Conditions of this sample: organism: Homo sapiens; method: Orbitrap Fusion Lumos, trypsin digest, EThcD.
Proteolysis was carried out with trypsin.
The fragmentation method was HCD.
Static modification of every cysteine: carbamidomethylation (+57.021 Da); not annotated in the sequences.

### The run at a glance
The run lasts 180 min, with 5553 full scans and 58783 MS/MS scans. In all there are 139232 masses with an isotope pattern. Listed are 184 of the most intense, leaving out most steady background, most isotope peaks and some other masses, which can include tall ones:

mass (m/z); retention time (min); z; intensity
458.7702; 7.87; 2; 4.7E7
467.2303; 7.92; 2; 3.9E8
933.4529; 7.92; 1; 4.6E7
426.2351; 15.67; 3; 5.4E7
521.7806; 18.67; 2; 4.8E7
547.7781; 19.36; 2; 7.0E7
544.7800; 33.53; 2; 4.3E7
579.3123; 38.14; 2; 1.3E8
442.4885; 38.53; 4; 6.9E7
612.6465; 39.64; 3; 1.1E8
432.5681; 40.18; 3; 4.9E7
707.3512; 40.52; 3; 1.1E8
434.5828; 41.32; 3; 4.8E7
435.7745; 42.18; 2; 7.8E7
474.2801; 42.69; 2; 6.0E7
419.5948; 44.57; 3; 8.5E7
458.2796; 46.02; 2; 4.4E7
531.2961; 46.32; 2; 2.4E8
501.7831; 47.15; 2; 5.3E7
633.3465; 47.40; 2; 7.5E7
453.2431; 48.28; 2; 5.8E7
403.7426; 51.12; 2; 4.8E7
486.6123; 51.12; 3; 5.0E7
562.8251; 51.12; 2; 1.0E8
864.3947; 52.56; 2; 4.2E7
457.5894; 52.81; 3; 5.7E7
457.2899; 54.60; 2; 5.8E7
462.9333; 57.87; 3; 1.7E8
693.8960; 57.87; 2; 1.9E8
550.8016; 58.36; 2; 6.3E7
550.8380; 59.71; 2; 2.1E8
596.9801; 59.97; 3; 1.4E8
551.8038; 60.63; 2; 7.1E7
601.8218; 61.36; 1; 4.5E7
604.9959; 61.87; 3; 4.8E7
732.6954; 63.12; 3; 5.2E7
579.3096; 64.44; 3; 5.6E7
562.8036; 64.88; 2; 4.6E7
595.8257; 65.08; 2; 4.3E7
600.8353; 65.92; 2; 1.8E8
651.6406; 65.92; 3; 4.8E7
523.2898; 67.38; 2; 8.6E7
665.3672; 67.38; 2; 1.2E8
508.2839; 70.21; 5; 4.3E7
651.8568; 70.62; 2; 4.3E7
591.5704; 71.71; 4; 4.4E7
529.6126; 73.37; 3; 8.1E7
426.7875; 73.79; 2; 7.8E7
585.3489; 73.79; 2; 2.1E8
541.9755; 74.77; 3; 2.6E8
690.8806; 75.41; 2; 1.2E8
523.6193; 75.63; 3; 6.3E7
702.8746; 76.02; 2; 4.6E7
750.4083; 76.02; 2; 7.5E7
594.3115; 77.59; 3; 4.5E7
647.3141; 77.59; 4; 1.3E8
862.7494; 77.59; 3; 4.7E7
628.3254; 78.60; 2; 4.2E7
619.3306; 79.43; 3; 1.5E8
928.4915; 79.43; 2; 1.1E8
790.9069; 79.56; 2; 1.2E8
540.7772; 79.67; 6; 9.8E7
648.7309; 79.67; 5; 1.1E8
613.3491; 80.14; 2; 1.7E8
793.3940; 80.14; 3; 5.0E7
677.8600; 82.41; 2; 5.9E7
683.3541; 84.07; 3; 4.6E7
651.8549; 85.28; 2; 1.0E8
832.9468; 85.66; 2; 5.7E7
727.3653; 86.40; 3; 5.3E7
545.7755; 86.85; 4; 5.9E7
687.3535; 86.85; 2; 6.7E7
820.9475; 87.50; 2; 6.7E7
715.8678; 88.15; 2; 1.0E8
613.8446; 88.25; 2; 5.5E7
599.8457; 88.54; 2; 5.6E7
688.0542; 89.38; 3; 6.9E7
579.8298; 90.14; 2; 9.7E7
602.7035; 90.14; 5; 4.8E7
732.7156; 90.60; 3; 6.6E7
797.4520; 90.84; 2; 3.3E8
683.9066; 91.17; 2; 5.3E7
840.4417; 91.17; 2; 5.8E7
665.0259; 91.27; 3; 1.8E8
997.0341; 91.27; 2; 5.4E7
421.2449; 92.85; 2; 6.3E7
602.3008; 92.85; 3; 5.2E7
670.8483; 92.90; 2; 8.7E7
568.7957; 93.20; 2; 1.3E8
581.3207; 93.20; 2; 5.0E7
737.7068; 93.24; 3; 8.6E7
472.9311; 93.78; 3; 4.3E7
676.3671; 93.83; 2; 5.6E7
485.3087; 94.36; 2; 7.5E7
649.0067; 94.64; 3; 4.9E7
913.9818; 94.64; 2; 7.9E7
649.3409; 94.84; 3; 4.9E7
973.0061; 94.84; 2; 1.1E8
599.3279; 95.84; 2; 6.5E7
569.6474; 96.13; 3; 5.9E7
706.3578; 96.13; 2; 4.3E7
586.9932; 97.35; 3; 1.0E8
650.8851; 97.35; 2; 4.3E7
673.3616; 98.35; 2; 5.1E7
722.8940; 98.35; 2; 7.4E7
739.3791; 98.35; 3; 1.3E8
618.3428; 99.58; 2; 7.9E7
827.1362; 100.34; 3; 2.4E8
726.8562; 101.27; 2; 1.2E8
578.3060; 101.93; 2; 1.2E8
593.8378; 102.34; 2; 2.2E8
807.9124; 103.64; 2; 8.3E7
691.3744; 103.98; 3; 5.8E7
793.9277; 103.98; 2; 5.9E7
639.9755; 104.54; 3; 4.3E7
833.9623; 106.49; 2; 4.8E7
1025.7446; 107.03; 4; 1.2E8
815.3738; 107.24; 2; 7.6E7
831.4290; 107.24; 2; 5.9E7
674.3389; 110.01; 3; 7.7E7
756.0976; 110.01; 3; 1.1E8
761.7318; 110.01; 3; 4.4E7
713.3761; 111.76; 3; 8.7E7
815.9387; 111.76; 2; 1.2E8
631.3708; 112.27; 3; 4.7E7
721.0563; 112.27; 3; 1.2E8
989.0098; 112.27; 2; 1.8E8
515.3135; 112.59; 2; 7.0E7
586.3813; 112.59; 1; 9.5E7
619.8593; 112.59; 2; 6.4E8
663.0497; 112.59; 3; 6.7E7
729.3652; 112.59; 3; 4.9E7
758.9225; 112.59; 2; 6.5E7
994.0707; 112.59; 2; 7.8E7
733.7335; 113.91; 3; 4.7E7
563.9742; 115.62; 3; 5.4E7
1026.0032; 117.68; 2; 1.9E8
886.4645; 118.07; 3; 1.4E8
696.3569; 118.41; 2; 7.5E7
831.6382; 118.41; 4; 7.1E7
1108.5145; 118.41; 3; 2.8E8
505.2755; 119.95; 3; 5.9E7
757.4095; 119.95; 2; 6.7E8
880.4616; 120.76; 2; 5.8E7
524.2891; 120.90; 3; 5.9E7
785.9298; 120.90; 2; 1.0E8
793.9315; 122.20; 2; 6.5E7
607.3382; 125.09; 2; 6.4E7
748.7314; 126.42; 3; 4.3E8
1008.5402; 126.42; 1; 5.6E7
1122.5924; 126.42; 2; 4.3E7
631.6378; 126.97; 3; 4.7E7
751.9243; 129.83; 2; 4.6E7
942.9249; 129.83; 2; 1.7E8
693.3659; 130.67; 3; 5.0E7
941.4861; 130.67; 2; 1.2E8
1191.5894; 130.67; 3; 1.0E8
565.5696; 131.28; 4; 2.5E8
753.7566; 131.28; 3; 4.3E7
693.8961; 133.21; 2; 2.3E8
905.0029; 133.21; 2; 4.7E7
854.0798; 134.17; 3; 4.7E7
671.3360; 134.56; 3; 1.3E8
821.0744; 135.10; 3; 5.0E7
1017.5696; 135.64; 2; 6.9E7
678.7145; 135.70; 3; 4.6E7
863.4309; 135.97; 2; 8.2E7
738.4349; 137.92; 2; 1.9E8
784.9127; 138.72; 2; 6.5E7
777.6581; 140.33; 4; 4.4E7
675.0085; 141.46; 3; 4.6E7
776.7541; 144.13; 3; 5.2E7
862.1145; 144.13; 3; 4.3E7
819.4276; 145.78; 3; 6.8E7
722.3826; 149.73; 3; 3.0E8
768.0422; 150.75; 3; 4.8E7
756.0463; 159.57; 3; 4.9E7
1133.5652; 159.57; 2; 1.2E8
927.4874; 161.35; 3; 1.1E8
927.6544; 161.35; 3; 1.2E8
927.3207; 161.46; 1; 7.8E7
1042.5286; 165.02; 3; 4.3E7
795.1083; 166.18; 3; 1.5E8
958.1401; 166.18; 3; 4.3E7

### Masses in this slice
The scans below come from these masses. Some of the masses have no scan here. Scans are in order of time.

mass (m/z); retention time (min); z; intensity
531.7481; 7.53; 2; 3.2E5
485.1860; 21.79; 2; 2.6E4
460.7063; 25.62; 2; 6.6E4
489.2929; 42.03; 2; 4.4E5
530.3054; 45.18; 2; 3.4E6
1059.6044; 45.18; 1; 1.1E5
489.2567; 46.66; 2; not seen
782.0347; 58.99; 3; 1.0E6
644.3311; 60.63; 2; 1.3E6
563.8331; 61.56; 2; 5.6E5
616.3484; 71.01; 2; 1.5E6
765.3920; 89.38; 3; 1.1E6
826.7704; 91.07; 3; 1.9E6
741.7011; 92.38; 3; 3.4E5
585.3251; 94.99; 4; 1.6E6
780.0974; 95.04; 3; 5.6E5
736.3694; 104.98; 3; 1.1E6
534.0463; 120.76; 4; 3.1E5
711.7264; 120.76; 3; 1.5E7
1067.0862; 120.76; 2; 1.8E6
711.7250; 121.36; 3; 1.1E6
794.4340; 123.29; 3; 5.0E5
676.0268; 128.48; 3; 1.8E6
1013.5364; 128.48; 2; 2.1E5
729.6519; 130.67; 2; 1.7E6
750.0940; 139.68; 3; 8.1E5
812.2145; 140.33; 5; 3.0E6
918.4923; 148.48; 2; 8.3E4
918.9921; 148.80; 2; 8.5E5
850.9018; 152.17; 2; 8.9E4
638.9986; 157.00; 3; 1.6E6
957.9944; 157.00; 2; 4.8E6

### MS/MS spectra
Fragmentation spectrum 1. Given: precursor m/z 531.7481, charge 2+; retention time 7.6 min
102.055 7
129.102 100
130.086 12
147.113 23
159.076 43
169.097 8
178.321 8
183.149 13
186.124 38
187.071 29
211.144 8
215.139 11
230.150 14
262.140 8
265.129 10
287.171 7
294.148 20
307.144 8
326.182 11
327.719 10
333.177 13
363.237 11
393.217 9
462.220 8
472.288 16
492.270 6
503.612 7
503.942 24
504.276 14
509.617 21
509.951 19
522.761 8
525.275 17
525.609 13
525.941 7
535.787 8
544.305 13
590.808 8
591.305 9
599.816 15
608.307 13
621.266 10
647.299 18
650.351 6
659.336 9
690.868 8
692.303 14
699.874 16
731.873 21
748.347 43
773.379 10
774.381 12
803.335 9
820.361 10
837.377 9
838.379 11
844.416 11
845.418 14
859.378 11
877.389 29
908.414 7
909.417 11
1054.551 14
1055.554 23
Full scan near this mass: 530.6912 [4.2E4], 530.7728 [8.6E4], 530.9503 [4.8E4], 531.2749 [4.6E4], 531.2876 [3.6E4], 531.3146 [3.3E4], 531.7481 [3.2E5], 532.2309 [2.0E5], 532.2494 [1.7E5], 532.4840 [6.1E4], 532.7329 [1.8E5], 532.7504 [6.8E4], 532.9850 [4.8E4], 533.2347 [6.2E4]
Match: LEQAAQDCK, good
Peak annotations: 102.055 = Imm-E | 129.102 = y1-H2O | 130.086 = y1-NH3 | 147.113 = y1 | 215.139 = a2 | 307.144 = y2 | 621.266 = y5 | 692.303 = y6 | 803.335 = y7-NH3 | 820.361 = y7

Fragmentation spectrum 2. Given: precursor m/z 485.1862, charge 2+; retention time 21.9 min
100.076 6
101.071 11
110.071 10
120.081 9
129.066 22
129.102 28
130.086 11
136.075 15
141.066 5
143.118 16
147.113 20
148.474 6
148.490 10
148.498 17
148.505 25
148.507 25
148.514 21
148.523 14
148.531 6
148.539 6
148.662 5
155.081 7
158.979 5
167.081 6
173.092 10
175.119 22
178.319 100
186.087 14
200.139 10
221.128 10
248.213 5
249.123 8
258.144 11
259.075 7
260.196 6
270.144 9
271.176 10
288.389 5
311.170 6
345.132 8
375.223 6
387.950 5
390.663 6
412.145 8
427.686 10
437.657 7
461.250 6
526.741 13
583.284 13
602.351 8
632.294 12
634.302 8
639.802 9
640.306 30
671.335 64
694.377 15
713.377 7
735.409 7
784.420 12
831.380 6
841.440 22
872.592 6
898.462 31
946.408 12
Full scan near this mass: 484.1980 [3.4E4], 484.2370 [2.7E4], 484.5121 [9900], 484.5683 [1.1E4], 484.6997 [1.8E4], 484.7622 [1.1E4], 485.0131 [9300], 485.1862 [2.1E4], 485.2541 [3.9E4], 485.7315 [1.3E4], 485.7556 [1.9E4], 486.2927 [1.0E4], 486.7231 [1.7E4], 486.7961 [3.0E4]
Match: unidentified

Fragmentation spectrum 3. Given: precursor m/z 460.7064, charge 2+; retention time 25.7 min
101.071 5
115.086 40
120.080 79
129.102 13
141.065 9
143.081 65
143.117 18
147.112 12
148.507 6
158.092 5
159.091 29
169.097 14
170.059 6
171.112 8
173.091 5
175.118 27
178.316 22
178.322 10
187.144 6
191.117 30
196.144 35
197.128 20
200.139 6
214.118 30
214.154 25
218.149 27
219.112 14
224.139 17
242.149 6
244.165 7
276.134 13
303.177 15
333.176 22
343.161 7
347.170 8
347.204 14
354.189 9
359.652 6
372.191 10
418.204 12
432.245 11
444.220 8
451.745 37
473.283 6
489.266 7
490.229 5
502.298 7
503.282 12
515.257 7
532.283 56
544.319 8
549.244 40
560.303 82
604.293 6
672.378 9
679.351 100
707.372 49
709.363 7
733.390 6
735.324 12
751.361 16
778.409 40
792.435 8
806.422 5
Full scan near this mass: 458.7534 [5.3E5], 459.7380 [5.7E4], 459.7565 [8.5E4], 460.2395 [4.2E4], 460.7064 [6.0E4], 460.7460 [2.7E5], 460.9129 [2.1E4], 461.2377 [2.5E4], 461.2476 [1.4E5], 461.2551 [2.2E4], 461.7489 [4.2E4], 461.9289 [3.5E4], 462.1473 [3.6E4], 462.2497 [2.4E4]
Match: GGAWMDGAR, good
Peak annotations: 158.092 = a3 | 159.091 = Imm-W | 175.118 = y1 | 303.177 = y3 | 359.652 = y6-NH3^2+ | 418.204 = y4 | 549.244 = y5 | 735.324 = y6
Likely interfering peptide: AAAFGAVDAK, charge 2, m/z 460.75; its peaks: 143.081 = b2 | 147.112 = y1 | 214.118 = b3 | 218.149 = y2 | 333.176 = y3 | 432.245 = y4 | 503.282 = y5 | 560.303 = y6 | 707.372 = y7 | 778.409 = y8

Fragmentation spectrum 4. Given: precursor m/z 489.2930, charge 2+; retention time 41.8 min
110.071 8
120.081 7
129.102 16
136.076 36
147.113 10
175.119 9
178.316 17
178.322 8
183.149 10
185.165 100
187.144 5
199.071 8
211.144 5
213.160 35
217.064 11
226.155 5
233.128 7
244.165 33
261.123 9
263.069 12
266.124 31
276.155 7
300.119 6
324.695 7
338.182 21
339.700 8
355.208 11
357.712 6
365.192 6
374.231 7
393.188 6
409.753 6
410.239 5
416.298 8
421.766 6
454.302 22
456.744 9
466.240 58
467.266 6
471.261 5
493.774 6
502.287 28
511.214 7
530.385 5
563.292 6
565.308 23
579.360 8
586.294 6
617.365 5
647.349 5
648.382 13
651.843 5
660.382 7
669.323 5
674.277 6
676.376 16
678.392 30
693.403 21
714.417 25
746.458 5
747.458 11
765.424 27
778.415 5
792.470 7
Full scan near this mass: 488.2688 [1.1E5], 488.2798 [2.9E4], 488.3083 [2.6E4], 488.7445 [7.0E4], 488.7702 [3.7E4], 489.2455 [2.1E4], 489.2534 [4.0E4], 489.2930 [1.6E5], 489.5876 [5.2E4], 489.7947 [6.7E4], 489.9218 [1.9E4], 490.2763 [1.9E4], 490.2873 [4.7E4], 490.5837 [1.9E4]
Match: LVTVHQPIA, good
Peak annotations: 110.071 = Imm-H | 185.165 = a2 | 213.160 = b2 | 338.182 = TVH internal | 339.700 = b6^2+ | 365.192 = VHQ internal | 410.239 = y4-H2O | 466.240 = TVHQ internal | 565.308 = y5 | 647.349 = y6-NH3 | 660.382 = b6-H2O | 678.392 = b6 | 765.424 = y7
Likely interfering peptide: YPSDPNVNYIKR, charge 3, m/z 489.25; its peaks: 175.119 = y1 | 261.123 = b2 | 416.298 = y3 | 579.360 = y4 | 674.277 = b6 | 693.403 = y5 | 792.470 = y6

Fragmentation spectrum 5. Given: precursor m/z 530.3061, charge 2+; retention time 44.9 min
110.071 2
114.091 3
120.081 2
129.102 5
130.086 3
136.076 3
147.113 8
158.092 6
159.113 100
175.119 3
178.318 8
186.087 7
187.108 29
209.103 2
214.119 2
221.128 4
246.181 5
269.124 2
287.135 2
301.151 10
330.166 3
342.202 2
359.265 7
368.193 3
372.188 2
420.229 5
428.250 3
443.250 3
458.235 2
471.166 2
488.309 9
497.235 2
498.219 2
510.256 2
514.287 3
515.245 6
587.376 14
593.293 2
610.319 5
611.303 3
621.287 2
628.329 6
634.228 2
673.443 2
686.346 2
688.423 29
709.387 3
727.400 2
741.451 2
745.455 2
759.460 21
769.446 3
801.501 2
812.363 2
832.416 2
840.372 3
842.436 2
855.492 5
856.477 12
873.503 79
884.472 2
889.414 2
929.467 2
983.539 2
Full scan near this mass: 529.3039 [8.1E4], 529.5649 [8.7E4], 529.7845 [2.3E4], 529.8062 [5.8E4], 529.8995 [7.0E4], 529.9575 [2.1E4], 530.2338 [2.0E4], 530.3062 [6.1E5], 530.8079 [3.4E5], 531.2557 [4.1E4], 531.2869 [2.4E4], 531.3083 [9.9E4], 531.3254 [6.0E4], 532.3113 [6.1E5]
Match: SVNATVELVK, firm
Peak annotations: 129.102 = y1-H2O | 130.086 = y1-NH3 | 147.113 = y1 | 158.092 = NA-CO internal | 159.113 = a2 | 186.087 = NA internal | 187.108 = b2 | 214.119 = VN internal | 246.181 = y2 | 269.124 = NAT-H2O internal | 287.135 = NAT internal | 301.151 = b3 | 330.166 = TVE internal | 342.202 = VEL internal | 359.265 = y3 | 372.188 = b4 | 428.250 = y8-H2O^2+ | 443.250 = TVEL internal | 488.309 = y4 | 587.376 = y5 | 688.423 = y6 | 741.451 = y7-H2O | 759.460 = y7 | 855.492 = y8-H2O | 856.477 = y8-NH3 | 873.503 = y8

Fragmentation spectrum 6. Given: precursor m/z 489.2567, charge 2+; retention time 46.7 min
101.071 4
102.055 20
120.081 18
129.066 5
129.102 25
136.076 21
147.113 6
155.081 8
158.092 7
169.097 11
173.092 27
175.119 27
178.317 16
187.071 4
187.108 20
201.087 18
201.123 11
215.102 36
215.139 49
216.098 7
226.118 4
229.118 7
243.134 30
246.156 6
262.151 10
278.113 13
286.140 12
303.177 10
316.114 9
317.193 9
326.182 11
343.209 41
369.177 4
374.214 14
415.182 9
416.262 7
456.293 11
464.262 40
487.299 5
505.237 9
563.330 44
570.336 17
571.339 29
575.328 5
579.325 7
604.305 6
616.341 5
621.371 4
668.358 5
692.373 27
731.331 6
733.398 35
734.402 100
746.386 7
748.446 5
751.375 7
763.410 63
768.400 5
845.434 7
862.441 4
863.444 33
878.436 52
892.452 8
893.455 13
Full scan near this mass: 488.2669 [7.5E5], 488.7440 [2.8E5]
Match: VDAEVFAAR, firm
Peak annotations: 102.055 = Imm-E | 120.081 = Imm-F | 158.092 = y1-NH3 | 175.119 = y1 | 187.108 = a2 | 215.102 = b2 | 246.156 = y2 | 286.140 = b3 | 316.114 = DAE internal | 317.193 = y3 | 415.182 = b4 | 464.262 = y4 | 563.330 = y5 | 692.373 = y6 | 746.386 = y7-NH3 | 763.410 = y7 | 878.436 = y8
Likely interfering peptide: LEYNIPAR, charge 2, m/z 488.27; its peaks: 243.134 = b2 | 343.209 = y3 | 456.293 = y4 | 570.336 = y5 | 733.398 = y6 | 862.441 = y7

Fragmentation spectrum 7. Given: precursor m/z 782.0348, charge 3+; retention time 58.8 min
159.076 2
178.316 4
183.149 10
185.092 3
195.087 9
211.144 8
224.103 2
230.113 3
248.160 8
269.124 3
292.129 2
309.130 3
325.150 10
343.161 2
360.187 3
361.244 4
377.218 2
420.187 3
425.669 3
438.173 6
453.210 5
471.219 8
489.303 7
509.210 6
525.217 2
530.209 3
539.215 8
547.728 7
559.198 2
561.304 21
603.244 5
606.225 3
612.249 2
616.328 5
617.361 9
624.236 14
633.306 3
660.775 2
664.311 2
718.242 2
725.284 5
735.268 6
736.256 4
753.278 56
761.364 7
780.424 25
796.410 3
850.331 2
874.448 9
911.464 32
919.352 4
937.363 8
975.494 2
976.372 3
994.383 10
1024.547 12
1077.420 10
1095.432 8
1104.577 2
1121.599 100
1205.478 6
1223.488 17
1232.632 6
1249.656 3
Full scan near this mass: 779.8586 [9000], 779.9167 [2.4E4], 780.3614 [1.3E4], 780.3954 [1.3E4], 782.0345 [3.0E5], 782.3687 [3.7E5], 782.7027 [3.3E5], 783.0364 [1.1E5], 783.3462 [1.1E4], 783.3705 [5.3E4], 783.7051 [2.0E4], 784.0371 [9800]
Match: GHNEADEPSGTQPLMYQQITK, tentative; or GHNEADEPSGTQPIMYQQITK, tentative
Mass alone cannot separate the I and L versions.
Peak annotations (best match): 159.076 = GT internal | 183.149 = PL-CO internal | 185.092 = PS internal | 195.087 = b2 | 211.144 = PL internal | 230.113 = TQ internal | 248.160 = y2 | 292.129 = YQ internal | 309.130 = b3 | 343.161 = PSGT internal | 361.244 = y3 | 420.187 = YQQ internal | 425.669 = b8^2+ | 438.173 = b4 | 471.219 = PSGTQ internal | 489.303 = y4 | 509.210 = b5 | 539.215 = b11-H2O^2+ | 561.304 = y9^2+ | 603.244 = b12-H2O^2+ | 606.225 = b6-H2O | 612.249 = b12^2+ | 616.328 = y10-H2O^2+ | 617.361 = y5 | 624.236 = b6 | 633.306 = PLMYQ internal | 660.775 = b13^2+ | 725.284 = a7 | 735.268 = b7-H2O | 736.256 = b7-NH3 | 753.278 = b7 | 761.364 = PLMYQQ internal | 780.424 = y6 | 796.410 = y14^2+ | 850.331 = b8 | 911.464 = y7 | 919.352 = b9-H2O | 937.363 = b9 | 976.372 = b10-H2O | 994.383 = b10 | 1024.547 = y8 | 1077.420 = b11-H2O | 1095.432 = b11 | 1104.577 = y9-NH3 | 1121.599 = y9 | 1205.478 = b12-H2O | 1223.488 = b12 | 1232.632 = y10-NH3 | 1249.656 = y10

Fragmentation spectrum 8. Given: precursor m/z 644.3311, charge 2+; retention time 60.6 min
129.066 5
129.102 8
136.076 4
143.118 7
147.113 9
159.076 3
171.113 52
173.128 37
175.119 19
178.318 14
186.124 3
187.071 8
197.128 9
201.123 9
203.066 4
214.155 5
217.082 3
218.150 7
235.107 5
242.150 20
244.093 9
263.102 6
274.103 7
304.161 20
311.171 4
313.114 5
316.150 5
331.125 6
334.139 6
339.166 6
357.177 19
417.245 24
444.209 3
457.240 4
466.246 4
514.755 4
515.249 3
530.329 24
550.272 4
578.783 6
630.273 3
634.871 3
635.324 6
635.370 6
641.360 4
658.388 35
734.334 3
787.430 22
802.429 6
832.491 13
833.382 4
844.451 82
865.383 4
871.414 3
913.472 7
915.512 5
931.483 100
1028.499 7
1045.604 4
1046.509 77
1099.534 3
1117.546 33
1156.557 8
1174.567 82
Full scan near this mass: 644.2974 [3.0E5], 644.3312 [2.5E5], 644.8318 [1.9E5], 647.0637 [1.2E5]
Match: LGADSGEQLLER, tentative; or IGADSGEQLLER, tentative
Mass alone cannot separate the I and L versions.
Peak annotations (best match): 129.066 = GA internal | 143.118 = a2 | 159.076 = AD-CO internal | 171.113 = b2 | 175.119 = y1 | 187.071 = AD internal | 203.066 = DS internal | 214.155 = a3 | 242.150 = b3 | 244.093 = GAD internal | 274.103 = ADS internal | 304.161 = y2 | 331.125 = GADS internal | 339.166 = b4-H2O | 357.177 = b4 | 417.245 = y3 | 444.209 = b5 | 457.240 = y8-H2O^2+ | 466.246 = y8^2+ | 514.755 = y9-H2O^2+ | 515.249 = y9-NH3^2+ | 530.329 = y4 | 550.272 = y10-H2O^2+ | 578.783 = y11-H2O^2+ | 630.273 = b7 | 635.324 = parent-H2O^2+ | 641.360 = y5-NH3 | 658.388 = y5 | 787.430 = y6 | 844.451 = y7 | 871.414 = b9 | 913.472 = y8-H2O | 931.483 = y8 | 1028.499 = y9-H2O | 1046.509 = y9 | 1099.534 = y10-H2O | 1117.546 = y10 | 1156.557 = y11-H2O | 1174.567 = y11

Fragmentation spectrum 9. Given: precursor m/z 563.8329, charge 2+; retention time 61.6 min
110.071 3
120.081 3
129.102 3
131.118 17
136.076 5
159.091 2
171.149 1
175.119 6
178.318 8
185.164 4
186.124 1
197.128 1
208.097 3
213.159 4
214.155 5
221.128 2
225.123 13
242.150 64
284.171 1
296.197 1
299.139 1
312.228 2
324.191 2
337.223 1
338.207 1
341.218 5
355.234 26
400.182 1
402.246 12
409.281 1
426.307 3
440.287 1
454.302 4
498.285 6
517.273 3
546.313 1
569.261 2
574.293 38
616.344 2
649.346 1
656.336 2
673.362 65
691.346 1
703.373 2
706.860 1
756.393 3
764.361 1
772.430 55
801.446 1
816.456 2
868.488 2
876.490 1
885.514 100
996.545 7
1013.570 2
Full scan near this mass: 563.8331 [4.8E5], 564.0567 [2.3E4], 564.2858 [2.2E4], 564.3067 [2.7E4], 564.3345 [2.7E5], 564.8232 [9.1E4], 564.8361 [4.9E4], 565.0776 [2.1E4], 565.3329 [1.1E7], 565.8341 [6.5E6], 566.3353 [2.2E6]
Match: LQLVVGDQVR, firm
Peak annotations: 175.119 = y1 | 185.164 = LV-CO internal | 213.159 = LV internal | 214.155 = a2 | 225.123 = b2-NH3 | 242.150 = b2 | 312.228 = LVV internal | 337.223 = b3-H2O | 338.207 = b3-NH3 | 341.218 = QLV internal | 355.234 = b3 | 400.182 = VGDQ internal | 402.246 = y3 | 426.307 = a4 | 440.287 = QLVV internal | 454.302 = b4 | 498.285 = y9-H2O^2+ | 517.273 = y4 | 574.293 = y5 | 656.336 = y6-NH3 | 673.362 = y6 | 772.430 = y7 | 868.488 = y8-NH3 | 885.514 = y8 | 996.545 = y9-NH3 | 1013.570 = y9

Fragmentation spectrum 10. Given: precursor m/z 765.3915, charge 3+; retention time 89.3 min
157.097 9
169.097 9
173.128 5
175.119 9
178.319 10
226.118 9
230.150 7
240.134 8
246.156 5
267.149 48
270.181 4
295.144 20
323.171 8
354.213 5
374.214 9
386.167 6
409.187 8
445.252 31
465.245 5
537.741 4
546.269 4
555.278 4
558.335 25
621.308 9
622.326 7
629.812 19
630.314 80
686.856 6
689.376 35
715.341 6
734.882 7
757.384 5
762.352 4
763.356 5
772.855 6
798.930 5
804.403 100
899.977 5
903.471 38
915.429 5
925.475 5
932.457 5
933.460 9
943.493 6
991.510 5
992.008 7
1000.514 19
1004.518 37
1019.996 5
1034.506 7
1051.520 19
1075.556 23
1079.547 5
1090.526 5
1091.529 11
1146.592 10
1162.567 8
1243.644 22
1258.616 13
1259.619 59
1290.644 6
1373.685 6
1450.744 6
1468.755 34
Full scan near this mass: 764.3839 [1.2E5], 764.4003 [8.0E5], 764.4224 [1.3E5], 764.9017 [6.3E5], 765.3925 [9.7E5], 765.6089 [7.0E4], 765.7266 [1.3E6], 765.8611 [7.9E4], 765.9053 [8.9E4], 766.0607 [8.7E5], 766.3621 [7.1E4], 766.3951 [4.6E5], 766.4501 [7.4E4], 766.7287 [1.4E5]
Match: FFNSTTKPGAPAATVDMLAQAR, firm
Peak annotations: 169.097 = AP internal | 175.119 = y1 | 226.118 = PGA internal | 230.150 = TK internal | 240.134 = APA internal | 246.156 = y2 | 267.149 = a2 | 295.144 = b2 | 323.171 = PGAP internal | 354.213 = KPGA internal | 374.214 = y3 | 409.187 = b3 | 445.252 = y4 | 465.245 = PGAPAA internal | 555.278 = PAATVD internal | 558.335 = y5 | 622.326 = y12^2+ | 689.376 = y6 | 734.882 = y15^2+ | 798.930 = y16^2+ | 804.403 = y7 | 899.977 = y18^2+ | 903.471 = y8 | 943.493 = y19^2+ | 991.510 = y20-H2O^2+ | 992.008 = y20-NH3^2+ | 1000.514 = y20^2+ | 1004.518 = y9 | 1051.520 = b10 | 1075.556 = y10 | 1146.592 = y11 | 1243.644 = y12 | 1290.644 = b13 | 1373.685 = b14-H2O | 1450.744 = y15-H2O | 1468.755 = y15

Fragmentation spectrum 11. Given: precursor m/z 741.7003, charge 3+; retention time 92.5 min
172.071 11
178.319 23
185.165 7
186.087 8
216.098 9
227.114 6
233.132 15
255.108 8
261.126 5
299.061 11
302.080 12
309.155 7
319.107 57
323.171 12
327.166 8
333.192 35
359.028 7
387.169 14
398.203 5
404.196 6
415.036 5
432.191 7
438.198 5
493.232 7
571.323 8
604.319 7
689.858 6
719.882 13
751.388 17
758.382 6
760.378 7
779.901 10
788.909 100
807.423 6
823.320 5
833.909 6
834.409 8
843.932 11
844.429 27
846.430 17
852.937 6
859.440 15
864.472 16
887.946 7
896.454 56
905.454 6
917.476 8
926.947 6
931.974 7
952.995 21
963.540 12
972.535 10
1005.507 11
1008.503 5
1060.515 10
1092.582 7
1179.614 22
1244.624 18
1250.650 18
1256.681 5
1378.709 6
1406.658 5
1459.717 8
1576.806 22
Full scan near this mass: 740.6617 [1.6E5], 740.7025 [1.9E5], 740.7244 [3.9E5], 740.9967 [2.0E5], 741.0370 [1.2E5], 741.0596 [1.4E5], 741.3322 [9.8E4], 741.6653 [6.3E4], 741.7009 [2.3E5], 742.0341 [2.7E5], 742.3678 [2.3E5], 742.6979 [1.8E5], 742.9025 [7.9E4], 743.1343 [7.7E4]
Match: GNM(+15.99)ISQPTQASEVIFRDWK, firm
Peak annotations: 172.071 = b2 | 216.098 = y3-NH3^2+ | 233.132 = M(+15.99)I-CO internal | 255.108 = b3-CH4SO | 261.126 = M(+15.99)I internal | 302.080 = b3-NH3 | 309.155 = QPT-H2O internal | 319.107 = b3 | 327.166 = QPT internal | 333.192 = y2 | 398.203 = PTQA internal | 404.196 = a4 | 432.191 = b4 | 604.319 = y4 | 689.858 = y11^2+ | 751.388 = y5 | 779.901 = y13-H2O^2+ | 788.909 = y13^2+ | 843.932 = y14-H2O^2+ | 844.429 = y14-NH3^2+ | 852.937 = y14^2+ | 864.472 = y6 | 887.946 = y15-NH3^2+ | 896.454 = y15^2+ | 952.995 = y16^2+ | 963.540 = y7 | 1092.582 = y8 | 1179.614 = y9 | 1250.650 = y10 | 1378.709 = y11 | 1576.806 = y13

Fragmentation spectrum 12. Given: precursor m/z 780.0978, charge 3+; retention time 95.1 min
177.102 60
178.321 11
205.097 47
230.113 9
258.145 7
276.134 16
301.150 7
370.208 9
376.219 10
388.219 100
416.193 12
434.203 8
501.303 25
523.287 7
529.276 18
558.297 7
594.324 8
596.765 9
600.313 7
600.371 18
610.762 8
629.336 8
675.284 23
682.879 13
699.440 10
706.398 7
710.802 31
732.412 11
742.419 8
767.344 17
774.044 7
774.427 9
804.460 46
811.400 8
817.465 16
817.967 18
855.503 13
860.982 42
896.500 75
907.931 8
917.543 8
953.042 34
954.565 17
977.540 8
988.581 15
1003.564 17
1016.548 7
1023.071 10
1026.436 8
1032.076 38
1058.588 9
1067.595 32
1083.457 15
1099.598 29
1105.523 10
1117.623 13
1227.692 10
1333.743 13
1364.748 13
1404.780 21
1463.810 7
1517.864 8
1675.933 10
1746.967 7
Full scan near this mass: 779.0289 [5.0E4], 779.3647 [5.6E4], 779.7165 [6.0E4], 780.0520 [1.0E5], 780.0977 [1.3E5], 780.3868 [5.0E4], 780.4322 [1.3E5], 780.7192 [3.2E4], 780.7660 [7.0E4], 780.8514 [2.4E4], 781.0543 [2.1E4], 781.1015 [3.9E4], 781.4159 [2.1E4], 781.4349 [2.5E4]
Match: GFAGTLASGIVHKGDEVVVLPSGK, firm
Peak annotations: 177.102 = a2 | 205.097 = b2 | 230.113 = AGT internal | 258.145 = SGI internal | 276.134 = b3 | 301.150 = KGD internal | 370.208 = y4-H2O | 388.219 = y4 | 416.193 = b5-H2O | 434.203 = b5 | 501.303 = y5 | 529.276 = b6-H2O | 600.313 = b7-H2O | 600.371 = y6 | 682.879 = y13^2+ | 699.440 = y7 | 732.412 = y14^2+ | 774.427 = parent-NH3^3+ | 817.465 = y16^2+ | 817.967 = y16^2+ isotope | 860.982 = y17^2+ | 896.500 = y18^2+ | 953.042 = y19^2+ | 1003.564 = y20^2+ | 1023.071 = y21-H2O^2+ | 1032.076 = y21^2+ | 1058.588 = y22-H2O^2+ | 1067.595 = y22^2+ | 1099.598 = y11 | 1227.692 = y12 | 1364.748 = y13 | 1463.810 = y14

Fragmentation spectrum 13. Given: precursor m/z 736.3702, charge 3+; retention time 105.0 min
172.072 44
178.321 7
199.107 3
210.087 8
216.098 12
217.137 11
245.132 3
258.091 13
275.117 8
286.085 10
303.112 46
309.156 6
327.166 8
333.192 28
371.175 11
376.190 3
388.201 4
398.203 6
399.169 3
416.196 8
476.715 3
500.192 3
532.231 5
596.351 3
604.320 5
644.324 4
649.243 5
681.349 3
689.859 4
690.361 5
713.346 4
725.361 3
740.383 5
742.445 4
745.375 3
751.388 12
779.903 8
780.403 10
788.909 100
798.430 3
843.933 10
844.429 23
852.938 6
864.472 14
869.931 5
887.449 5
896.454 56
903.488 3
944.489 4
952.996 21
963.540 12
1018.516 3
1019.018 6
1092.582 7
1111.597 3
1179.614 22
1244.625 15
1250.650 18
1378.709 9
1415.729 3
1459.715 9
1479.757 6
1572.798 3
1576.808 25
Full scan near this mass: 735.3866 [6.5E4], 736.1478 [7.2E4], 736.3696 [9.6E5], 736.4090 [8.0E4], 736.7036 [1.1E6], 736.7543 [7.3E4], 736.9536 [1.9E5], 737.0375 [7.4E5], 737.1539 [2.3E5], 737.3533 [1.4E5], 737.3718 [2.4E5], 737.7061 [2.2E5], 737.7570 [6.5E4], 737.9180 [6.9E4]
Relative to scan 11, this peptide measures about 15.99 Da lighter. Recurring here: scan 11's y10, y11, y11^2+, y13, y13^2+, y14^2+, y15^2+ and y16^2+. Shifted by that mass: scan 11's b3 to 303.112, b4 to 416.196.
Match: GNMISQPTQASEVIFRDWK, firm
Peak annotations: 172.072 = b2 | 199.107 = PT internal | 216.098 = y3-NH3^2+ | 217.137 = MI-CO internal | 245.132 = MI internal | 275.117 = a3 | 286.085 = b3-NH3 | 303.112 = b3 | 309.156 = QPT-H2O internal | 327.166 = QPT internal | 333.192 = y2 | 388.201 = a4 | 398.203 = PTQA internal | 399.169 = b4-NH3 | 416.196 = b4 | 604.320 = y4 | 681.349 = y11-NH3^2+ | 689.859 = y11^2+ | 690.361 = y11^2+ isotope | 740.383 = y12^2+ | 751.388 = y5 | 779.903 = y13-H2O^2+ | 780.403 = y13-NH3^2+ | 788.909 = y13^2+ | 843.933 = y14-H2O^2+ | 844.429 = y14-NH3^2+ | 852.938 = y14^2+ | 864.472 = y6 | 887.449 = y15-H2O^2+ | 896.454 = y15^2+ | 944.489 = y16-NH3^2+ | 952.996 = y16^2+ | 963.540 = y7 | 1018.516 = y17^2+ | 1019.018 = y17^2+ isotope | 1092.582 = y8 | 1179.614 = y9 | 1250.650 = y10 | 1378.709 = y11 | 1479.757 = y12 | 1576.808 = y13

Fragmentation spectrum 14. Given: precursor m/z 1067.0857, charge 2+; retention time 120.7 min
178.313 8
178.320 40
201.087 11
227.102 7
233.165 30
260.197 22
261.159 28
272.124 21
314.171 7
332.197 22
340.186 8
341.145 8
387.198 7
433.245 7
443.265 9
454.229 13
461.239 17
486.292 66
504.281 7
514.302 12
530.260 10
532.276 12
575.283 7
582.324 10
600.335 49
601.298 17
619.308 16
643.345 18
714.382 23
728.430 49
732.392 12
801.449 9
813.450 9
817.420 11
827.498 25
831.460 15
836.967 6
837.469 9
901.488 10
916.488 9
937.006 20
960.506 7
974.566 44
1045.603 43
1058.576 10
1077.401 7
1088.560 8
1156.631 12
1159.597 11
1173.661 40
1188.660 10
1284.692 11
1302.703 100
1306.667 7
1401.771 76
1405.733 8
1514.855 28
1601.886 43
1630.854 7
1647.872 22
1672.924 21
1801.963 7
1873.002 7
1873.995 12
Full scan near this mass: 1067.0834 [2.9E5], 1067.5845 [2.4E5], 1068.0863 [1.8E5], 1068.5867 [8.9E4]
Match: FLAEASLVEQAFVKNPEIK, firm
Peak annotations: 201.087 = AE internal | 227.102 = PE internal | 233.165 = a2 | 260.197 = y2 | 261.159 = b2 | 272.124 = AEA internal | 314.171 = LAE internal | 332.197 = b3 | 340.186 = PEI internal | 341.145 = NPE internal | 433.245 = a4 | 454.229 = NPEI internal | 461.239 = b4 | 486.292 = y4 | 504.281 = a5 | 514.302 = y9-H2O^2+ | 532.276 = b5 | 582.324 = y5-H2O | 600.335 = y5 | 601.298 = b6-H2O | 619.308 = b6 | 643.345 = y11-NH3^2+ | 714.382 = b7-H2O | 728.430 = y6 | 732.392 = b7 | 801.449 = y14^2+ | 813.450 = b8-H2O | 827.498 = y7 | 831.460 = b8 | 836.967 = y15^2+ | 837.469 = y15^2+ isotope | 901.488 = y16^2+ | 937.006 = y17^2+ | 960.506 = b9 | 974.566 = y8 | 1045.603 = y9 | 1058.576 = parent-NH3^2+ | 1088.560 = b10 | 1156.631 = y10-NH3 | 1159.597 = b11 | 1173.661 = y10 | 1284.692 = y11-H2O | 1302.703 = y11 | 1306.667 = b12 | 1401.771 = y12 | 1405.733 = b13 | 1514.855 = y13 | 1601.886 = y14 | 1630.854 = b15-NH3 | 1647.872 = b15 | 1672.924 = y15 | 1801.963 = y16 | 1873.002 = y17 | 1873.995 = y17 isotope

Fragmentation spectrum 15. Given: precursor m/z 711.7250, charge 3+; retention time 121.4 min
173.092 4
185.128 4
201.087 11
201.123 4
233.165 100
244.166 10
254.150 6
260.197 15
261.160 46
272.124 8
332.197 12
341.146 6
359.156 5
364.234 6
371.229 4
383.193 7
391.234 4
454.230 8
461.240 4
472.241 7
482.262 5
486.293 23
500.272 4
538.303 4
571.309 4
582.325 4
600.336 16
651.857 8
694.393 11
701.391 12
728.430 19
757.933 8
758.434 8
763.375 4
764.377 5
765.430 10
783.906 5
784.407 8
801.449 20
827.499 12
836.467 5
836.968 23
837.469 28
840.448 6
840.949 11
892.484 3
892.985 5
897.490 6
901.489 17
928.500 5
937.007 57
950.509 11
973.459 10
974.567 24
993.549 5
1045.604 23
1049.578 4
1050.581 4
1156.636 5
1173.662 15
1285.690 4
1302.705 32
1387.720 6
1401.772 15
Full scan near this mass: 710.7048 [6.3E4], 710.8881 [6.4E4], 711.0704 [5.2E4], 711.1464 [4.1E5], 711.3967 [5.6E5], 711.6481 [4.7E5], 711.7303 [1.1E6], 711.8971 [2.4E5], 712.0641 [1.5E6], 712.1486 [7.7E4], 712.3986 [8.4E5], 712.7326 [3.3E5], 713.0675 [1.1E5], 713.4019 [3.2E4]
Same neutral mass as scan 14, in a different charge state. Shared peaks include that scan's y9, y10, y11, y12, y14^2+, y15^2+, y16^2+ and y17^2+.
Match: FLAEASLVEQAFVKNPEIK, firm
Peak annotations: 173.092 = AE-CO internal | 185.128 = LA internal | 201.087 = AE internal | 201.123 = SL internal | 233.165 = a2 | 260.197 = y2 | 261.160 = b2 | 272.124 = AEA internal | 332.197 = b3 | 341.146 = NPE internal | 359.156 = AEAS internal | 371.229 = y3-H2O | 454.230 = NPEI internal | 461.240 = b4 | 486.293 = y4 | 582.325 = y5-H2O | 600.336 = y5 | 651.857 = y11^2+ | 701.391 = y12^2+ | 728.430 = y6 | 757.933 = y13^2+ | 758.434 = y13^2+ isotope | 801.449 = y14^2+ | 827.499 = y7 | 836.968 = y15^2+ | 837.469 = y15^2+ isotope | 892.484 = y16-H2O^2+ | 892.985 = y16-H2O^2+ isotope | 901.489 = y16^2+ | 937.007 = y17^2+ | 974.567 = y8 | 993.549 = y18^2+ | 1045.604 = y9 | 1156.636 = y10-NH3 | 1173.662 = y10 | 1285.690 = y11-NH3 | 1302.705 = y11 | 1387.720 = b13-H2O | 1401.772 = y12
Likely interfering peptide: LLHTIDEHHKDINLLVNAAGVFFPK, charge 4, m/z 711.14; its peaks: 244.166 = y2 | 364.234 = b3 | 391.234 = y3 | 538.303 = y4 | 694.393 = y6 | 765.430 = y7 | 836.467 = y8 | 950.509 = y9 | 1049.578 = y10

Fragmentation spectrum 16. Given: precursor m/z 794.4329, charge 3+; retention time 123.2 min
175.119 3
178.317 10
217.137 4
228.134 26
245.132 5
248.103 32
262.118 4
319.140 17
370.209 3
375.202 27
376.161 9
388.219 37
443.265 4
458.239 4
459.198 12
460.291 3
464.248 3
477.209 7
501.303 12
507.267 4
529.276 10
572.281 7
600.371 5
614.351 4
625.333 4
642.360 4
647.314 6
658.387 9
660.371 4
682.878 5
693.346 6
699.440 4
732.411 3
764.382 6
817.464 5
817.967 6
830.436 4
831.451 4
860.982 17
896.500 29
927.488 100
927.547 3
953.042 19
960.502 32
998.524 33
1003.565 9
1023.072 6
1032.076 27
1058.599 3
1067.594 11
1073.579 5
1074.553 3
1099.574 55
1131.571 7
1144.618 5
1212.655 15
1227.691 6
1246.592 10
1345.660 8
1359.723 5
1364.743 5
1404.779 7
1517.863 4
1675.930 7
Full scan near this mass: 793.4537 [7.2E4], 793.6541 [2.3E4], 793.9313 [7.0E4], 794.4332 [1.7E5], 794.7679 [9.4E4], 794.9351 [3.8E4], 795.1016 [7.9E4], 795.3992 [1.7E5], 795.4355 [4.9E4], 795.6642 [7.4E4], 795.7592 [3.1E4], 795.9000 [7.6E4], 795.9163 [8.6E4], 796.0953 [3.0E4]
Against scan 12, the neutral mass is about 43.01 Da heavier. Shared peaks include that scan's y14^2+, y16^2+, y17^2+, y18^2+, y19^2+, y20^2+, y21^2+ and y22^2+. Moved by the same mass: scan 12's b2 to 248.103, b3 to 319.140, b5 to 477.209.
Match: (+43.01)-GFAGTLASGIVHKGDEVVVLPSGK, good
Peak annotations: 248.103 = b2 | 319.140 = b3 | 370.209 = y4-H2O | 376.161 = b4 | 388.219 = y4 | 459.198 = b5-H2O | 477.209 = b5 | 501.303 = y5 | 572.281 = b6-H2O | 600.371 = y6 | 614.351 = y12^2+ | 682.878 = y13^2+ | 699.440 = y7 | 732.411 = y14^2+ | 817.464 = y16^2+ | 817.967 = y16^2+ isotope | 860.982 = y17^2+ | 896.500 = y18^2+ | 927.547 = y9 | 953.042 = y19^2+ | 1003.565 = y20^2+ | 1023.072 = y21-H2O^2+ | 1032.076 = y21^2+ | 1058.599 = y22-H2O^2+ | 1067.594 = y22^2+ | 1227.691 = y12 | 1364.743 = y13

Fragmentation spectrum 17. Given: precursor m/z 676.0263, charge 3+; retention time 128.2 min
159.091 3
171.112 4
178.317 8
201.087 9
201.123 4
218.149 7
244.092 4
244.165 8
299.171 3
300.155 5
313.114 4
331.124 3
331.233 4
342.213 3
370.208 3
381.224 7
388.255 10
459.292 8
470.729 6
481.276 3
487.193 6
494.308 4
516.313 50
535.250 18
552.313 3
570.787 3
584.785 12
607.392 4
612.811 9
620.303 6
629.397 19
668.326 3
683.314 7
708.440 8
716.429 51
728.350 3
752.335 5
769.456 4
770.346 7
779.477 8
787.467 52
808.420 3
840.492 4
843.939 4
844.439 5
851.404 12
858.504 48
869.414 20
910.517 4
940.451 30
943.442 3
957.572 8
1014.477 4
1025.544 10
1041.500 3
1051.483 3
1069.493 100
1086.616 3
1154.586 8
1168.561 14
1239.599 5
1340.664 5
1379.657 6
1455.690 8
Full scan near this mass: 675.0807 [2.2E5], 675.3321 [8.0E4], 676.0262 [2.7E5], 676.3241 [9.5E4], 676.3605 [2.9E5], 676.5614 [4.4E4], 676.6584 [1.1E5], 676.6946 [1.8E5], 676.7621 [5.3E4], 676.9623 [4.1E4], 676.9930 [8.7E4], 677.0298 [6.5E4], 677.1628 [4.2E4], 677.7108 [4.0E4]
Match: SFDHPVSVAEVAASIGAGLAK, firm
Peak annotations: 171.112 = VA internal | 201.087 = AE internal | 201.123 = y2-NH3 | 218.149 = y2 | 299.171 = IGAG internal | 300.155 = VAE internal | 331.233 = y3 | 388.255 = y4 | 459.292 = y5 | 470.729 = b9^2+ | 487.193 = b4 | 516.313 = y6 | 535.250 = b10^2+ | 584.785 = b11^2+ | 620.303 = b12^2+ | 629.397 = y7 | 683.314 = b6 | 716.429 = y8 | 752.335 = b7-H2O | 769.456 = y9-H2O | 770.346 = b7 | 787.467 = y9 | 840.492 = y10-H2O | 851.404 = b8-H2O | 858.504 = y10 | 869.414 = b8 | 940.451 = b9 | 957.572 = y11 | 1041.500 = a10 | 1051.483 = b10-H2O | 1069.493 = b10 | 1086.616 = y12 | 1168.561 = b11 | 1239.599 = b12 | 1379.657 = b14-H2O

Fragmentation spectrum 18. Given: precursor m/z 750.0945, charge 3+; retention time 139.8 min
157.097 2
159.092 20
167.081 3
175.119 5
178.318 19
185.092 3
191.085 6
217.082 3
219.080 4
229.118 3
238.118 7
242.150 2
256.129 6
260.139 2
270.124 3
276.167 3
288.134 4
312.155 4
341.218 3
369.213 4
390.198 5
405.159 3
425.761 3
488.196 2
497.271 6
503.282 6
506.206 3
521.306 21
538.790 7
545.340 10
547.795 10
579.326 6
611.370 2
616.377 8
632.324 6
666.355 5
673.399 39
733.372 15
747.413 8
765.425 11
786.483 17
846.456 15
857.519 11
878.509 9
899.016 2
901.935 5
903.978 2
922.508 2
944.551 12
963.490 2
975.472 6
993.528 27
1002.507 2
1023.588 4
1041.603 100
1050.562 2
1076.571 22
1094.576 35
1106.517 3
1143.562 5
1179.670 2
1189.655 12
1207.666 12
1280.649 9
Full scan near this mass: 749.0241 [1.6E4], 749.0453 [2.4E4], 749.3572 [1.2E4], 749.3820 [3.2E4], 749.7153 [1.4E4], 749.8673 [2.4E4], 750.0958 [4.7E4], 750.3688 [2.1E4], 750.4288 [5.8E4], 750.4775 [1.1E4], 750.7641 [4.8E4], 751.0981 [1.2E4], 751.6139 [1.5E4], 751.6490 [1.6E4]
Match: LSAHGLSVLDTLPSALGAGLVTR, firm
Peak annotations: 157.097 = PS-CO internal | 167.081 = PS-H2O internal | 175.119 = y1 | 185.092 = PS internal | 217.082 = DT internal | 229.118 = LD internal | 238.118 = PSA-H2O internal | 242.150 = ALG internal | 256.129 = PSA internal | 276.167 = y2 | 341.218 = AGLV internal | 369.213 = LPSA internal | 497.271 = b10^2+ | 521.306 = y11^2+ | 538.790 = b11-H2O^2+ | 545.340 = y5 | 547.795 = b11^2+ | 579.326 = b6 | 616.377 = y6 | 666.355 = b7 | 673.399 = y7 | 747.413 = b8-H2O | 765.425 = b8 | 786.483 = y8 | 857.519 = y9 | 878.509 = b9 | 944.551 = y10 | 993.528 = b10 | 1023.588 = y11-H2O | 1041.603 = y11 | 1076.571 = b11-H2O | 1094.576 = b11 | 1179.670 = a12 | 1189.655 = b12-H2O | 1207.666 = b12
Likely interfering peptide: SMWTFLTELNEK, charge 2, m/z 749.87; its peaks: 219.080 = b2 | 390.198 = y3 | 405.159 = b3 | 503.282 = y4 | 506.206 = b4 | 632.324 = y5 | 733.372 = y6 | 846.456 = y7 | 1280.649 = y10

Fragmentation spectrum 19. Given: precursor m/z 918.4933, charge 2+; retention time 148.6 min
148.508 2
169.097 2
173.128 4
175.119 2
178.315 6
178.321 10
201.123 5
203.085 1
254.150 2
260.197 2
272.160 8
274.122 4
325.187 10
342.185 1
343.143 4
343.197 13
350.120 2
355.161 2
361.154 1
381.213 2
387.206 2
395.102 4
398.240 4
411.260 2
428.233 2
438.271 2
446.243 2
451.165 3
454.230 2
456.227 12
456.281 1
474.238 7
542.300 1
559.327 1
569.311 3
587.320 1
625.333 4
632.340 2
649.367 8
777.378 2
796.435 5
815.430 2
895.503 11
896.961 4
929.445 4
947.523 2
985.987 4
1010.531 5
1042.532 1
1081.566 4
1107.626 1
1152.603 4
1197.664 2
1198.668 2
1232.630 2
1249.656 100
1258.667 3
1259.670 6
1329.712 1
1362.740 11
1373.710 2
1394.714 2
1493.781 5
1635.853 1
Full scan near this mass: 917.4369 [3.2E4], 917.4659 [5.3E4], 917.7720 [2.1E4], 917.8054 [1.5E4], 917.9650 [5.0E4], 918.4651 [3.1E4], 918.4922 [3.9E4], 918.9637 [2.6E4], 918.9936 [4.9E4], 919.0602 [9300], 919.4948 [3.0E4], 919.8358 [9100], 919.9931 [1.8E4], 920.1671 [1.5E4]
Match: SIAAMLPAADVFPYTIR, firm
Peak annotations: 169.097 = PA internal | 173.128 = a2 | 175.119 = y1 | 201.123 = b2 | 203.085 = AM internal | 254.150 = b3-H2O | 272.160 = b3 | 274.122 = AAM internal | 325.187 = b4-H2O | 342.185 = MLP internal | 343.197 = b4 | 355.161 = PAAD internal | 387.206 = IAAM internal | 446.243 = a5 | 454.230 = PAADV internal | 456.227 = b5-H2O | 474.238 = b5 | 559.327 = a6 | 569.311 = b6-H2O | 587.320 = b6 | 625.333 = y11^2+ | 632.340 = y5-NH3 | 649.367 = y5 | 796.435 = y6 | 895.503 = y7 | 1010.531 = y8 | 1081.566 = y9 | 1152.603 = y10 | 1232.630 = y11-NH3 | 1249.656 = y11 | 1362.740 = y12 | 1493.781 = y13 | 1635.853 = y15

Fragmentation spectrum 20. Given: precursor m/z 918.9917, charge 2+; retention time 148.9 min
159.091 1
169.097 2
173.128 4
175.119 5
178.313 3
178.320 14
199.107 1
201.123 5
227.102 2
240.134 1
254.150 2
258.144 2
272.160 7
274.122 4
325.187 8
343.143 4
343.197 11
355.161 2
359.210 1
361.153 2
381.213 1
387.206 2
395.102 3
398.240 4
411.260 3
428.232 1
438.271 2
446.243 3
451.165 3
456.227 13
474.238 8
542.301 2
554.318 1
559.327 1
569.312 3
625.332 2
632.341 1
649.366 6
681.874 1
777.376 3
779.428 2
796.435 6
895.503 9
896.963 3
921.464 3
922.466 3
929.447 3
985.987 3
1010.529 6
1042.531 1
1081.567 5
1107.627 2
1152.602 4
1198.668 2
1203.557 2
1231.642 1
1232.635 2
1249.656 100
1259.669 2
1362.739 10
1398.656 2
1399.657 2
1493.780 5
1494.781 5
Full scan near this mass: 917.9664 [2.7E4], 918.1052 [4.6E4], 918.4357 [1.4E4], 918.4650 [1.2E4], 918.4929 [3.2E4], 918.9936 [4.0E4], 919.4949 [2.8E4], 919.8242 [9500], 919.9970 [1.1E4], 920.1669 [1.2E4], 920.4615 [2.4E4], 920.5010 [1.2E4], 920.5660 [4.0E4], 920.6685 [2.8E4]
Match: SIAAMLPAADVFPYTIR via the M+1 peak, firm
Peak annotations: 169.097 = PA internal | 173.128 = a2 | 175.119 = y1 | 201.123 = b2 | 240.134 = PAA internal | 254.150 = b3-H2O | 272.160 = b3 | 274.122 = AAM internal | 325.187 = b4-H2O | 343.197 = b4 | 355.161 = PAAD internal | 387.206 = IAAM internal | 446.243 = a5 | 456.227 = b5-H2O | 474.238 = b5 | 569.312 = b6-H2O | 625.332 = y11^2+ | 632.341 = y5-NH3 | 649.366 = y5 | 681.874 = y12^2+ | 796.435 = y6 | 895.503 = y7 | 1010.529 = y8 | 1081.567 = y9 | 1152.602 = y10 | 1231.642 = y11-H2O | 1232.635 = y11-NH3 | 1249.656 = y11 | 1362.739 = y12 | 1493.780 = y13 | 1494.781 = y13 isotope

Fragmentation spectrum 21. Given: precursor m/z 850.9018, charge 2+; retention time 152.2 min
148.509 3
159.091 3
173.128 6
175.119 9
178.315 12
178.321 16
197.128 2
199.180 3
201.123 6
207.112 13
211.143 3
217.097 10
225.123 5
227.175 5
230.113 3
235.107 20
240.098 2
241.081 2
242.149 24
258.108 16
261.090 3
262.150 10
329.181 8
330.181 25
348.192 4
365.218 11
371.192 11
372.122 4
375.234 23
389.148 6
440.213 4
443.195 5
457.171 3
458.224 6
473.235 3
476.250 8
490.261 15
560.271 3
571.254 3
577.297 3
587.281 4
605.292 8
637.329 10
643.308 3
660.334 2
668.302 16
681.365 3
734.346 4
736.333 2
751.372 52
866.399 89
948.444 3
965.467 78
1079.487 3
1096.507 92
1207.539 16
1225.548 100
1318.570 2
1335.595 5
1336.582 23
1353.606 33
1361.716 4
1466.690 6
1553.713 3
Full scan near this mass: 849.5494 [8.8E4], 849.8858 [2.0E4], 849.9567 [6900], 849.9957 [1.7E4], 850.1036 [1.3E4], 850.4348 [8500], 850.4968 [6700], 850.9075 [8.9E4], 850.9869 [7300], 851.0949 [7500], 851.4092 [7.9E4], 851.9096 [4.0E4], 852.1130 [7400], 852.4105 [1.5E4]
Match: FSLQEMVDNFDLSR, firm
Peak annotations: 173.128 = SL-CO internal | 175.119 = y1 | 201.123 = SL internal | 207.112 = a2 | 217.097 = b2-H2O | 230.113 = QE-CO internal | 235.107 = b2 | 240.098 = QE-H2O internal | 242.149 = LQ internal | 258.108 = QE internal | 261.090 = EM internal | 262.150 = y2 | 329.181 = SLQ internal | 330.181 = b3-H2O | 348.192 = b3 | 371.192 = LQE internal | 375.234 = y3 | 389.148 = QEM internal | 458.224 = SLQE internal | 473.235 = y4-NH3 | 476.250 = b4 | 490.261 = y4 | 577.297 = a5 | 587.281 = b5-H2O | 605.292 = b5 | 637.329 = y5 | 668.302 = y11-H2O^2+ | 734.346 = y6-NH3 | 736.333 = b6 | 751.372 = y6 | 866.399 = y7 | 948.444 = y8-NH3 | 965.467 = y8 | 1079.487 = y9-NH3 | 1096.507 = y9 | 1207.539 = y10-H2O | 1225.548 = y10 | 1335.595 = y11-H2O | 1336.582 = y11-NH3 | 1353.606 = y11 | 1466.690 = y12 | 1553.713 = y13

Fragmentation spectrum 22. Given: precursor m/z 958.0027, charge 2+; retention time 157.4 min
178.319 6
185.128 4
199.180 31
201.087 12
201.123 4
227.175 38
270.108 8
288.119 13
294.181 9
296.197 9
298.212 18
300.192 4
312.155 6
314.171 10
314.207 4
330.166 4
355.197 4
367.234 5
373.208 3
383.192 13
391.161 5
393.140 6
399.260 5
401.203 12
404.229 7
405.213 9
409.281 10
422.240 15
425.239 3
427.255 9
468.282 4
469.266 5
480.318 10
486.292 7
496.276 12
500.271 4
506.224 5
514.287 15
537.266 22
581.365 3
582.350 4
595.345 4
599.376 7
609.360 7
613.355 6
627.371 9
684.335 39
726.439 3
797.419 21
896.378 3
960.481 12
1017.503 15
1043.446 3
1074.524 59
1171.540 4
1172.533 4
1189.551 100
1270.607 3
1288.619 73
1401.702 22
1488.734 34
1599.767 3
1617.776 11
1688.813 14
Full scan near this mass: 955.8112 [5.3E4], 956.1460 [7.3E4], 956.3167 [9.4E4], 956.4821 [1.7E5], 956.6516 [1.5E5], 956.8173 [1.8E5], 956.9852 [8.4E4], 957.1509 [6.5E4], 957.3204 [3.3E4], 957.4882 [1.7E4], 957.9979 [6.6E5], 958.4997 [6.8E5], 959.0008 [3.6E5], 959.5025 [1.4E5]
Match: LLAESLVDGGYIFDQFK, good
Peak annotations: 185.128 = LA internal | 199.180 = a2 | 201.087 = AE internal | 201.123 = SL internal | 227.175 = b2 | 270.108 = AES-H2O internal | 288.119 = AES internal | 294.181 = y2 | 298.212 = b3 | 300.192 = SLV internal | 312.155 = ESL-H2O internal | 314.171 = LAE internal | 330.166 = ESL internal | 391.161 = FDQ internal | 393.140 = DGGY internal | 399.260 = a4 | 401.203 = LAES internal | 404.229 = y3-H2O | 405.213 = y3-NH3 | 422.240 = y3 | 427.255 = b4 | 486.292 = a5 | 496.276 = b5-H2O | 514.287 = b5 | 537.266 = y4 | 599.376 = a6 | 609.360 = b6-H2O | 627.371 = b6 | 684.335 = y5 | 726.439 = b7 | 797.419 = y6 | 960.481 = y7 | 1017.503 = y8 | 1074.524 = y9 | 1171.540 = y10-H2O | 1172.533 = y10-NH3 | 1189.551 = y10 | 1270.607 = y11-H2O | 1288.619 = y11 | 1401.702 = y12 | 1488.734 = y13 | 1599.767 = y14-H2O | 1617.776 = y14 | 1688.813 = y15

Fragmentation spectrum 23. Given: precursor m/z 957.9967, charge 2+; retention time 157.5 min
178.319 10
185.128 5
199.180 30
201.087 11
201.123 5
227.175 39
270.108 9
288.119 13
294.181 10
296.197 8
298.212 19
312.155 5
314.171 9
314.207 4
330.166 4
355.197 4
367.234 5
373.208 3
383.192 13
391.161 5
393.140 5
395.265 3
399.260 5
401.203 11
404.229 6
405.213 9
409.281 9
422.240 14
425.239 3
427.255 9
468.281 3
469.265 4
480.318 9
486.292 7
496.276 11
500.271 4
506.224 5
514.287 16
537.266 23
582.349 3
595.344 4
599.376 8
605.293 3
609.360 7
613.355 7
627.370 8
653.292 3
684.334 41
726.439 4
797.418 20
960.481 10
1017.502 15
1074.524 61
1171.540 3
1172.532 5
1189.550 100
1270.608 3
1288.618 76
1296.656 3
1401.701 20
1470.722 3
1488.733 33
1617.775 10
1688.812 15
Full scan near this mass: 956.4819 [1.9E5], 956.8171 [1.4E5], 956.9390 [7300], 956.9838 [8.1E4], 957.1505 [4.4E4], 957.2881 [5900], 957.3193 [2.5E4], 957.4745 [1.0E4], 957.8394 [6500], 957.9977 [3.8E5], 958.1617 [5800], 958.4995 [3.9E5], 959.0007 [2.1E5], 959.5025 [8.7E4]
The same precursor as scan 22 and at about the same time. Recurring here: that scan's y8, y9, y10, y11, y12, y13, y14 and y15.
Match: LLAESLVDGGYIFDQFK, firm
Peak annotations: 185.128 = LA internal | 199.180 = a2 | 201.087 = AE internal | 201.123 = SL internal | 227.175 = b2 | 270.108 = AES-H2O internal | 288.119 = AES internal | 294.181 = y2 | 298.212 = b3 | 312.155 = ESL-H2O internal | 314.171 = LAE internal | 330.166 = ESL internal | 391.161 = FDQ internal | 393.140 = DGGY internal | 399.260 = a4 | 401.203 = LAES internal | 404.229 = y3-H2O | 405.213 = y3-NH3 | 422.240 = y3 | 427.255 = b4 | 486.292 = a5 | 496.276 = b5-H2O | 514.287 = b5 | 537.266 = y4 | 599.376 = a6 | 609.360 = b6-H2O | 627.370 = b6 | 684.334 = y5 | 726.439 = b7 | 797.418 = y6 | 960.481 = y7 | 1017.502 = y8 | 1074.524 = y9 | 1171.540 = y10-H2O | 1172.532 = y10-NH3 | 1189.550 = y10 | 1270.608 = y11-H2O | 1288.618 = y11 | 1401.701 = y12 | 1470.722 = y13-H2O | 1488.733 = y13 | 1617.775 = y14 | 1688.812 = y15

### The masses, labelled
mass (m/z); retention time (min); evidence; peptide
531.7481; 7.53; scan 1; LEQAAQDCK
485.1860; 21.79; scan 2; not assigned
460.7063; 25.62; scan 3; GGAWMDGAR
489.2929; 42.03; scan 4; LVTVHQPIA
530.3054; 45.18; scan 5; SVNATVELVK
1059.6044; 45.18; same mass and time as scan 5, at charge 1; SVNATVELVK
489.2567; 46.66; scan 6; VDAEVFAAR
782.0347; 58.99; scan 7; GHNEADEPSGTQPLMYQQITK (I or L uncertain)
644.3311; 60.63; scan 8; LGADSGEQLLER (I or L uncertain)
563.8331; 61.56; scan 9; LQLVVGDQVR
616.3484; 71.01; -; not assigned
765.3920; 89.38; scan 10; FFNSTTKPGAPAATVDMLAQAR
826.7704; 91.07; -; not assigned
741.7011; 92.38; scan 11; GNM(+15.99)ISQPTQASEVIFRDWK
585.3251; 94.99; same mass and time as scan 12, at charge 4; GFAGTLASGIVHKGDEVVVLPSGK
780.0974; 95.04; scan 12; GFAGTLASGIVHKGDEVVVLPSGK
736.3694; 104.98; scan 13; GNMISQPTQASEVIFRDWK
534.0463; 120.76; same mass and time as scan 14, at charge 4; FLAEASLVEQAFVKNPEIK
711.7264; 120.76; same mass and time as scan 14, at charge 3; FLAEASLVEQAFVKNPEIK
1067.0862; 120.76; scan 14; FLAEASLVEQAFVKNPEIK
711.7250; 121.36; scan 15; FLAEASLVEQAFVKNPEIK
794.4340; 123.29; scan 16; (+43.01)-GFAGTLASGIVHKGDEVVVLPSGK
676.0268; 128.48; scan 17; SFDHPVSVAEVAASIGAGLAK
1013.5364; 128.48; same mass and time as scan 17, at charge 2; SFDHPVSVAEVAASIGAGLAK
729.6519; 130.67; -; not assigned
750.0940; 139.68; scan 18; LSAHGLSVLDTLPSALGAGLVTR
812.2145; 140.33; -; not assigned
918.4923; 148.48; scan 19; SIAAMLPAADVFPYTIR
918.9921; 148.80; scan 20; SIAAMLPAADVFPYTIR via the M+1 peak
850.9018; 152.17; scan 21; FSLQEMVDNFDLSR
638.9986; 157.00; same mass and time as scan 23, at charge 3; LLAESLVDGGYIFDQFK
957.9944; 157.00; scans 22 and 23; LLAESLVDGGYIFDQFK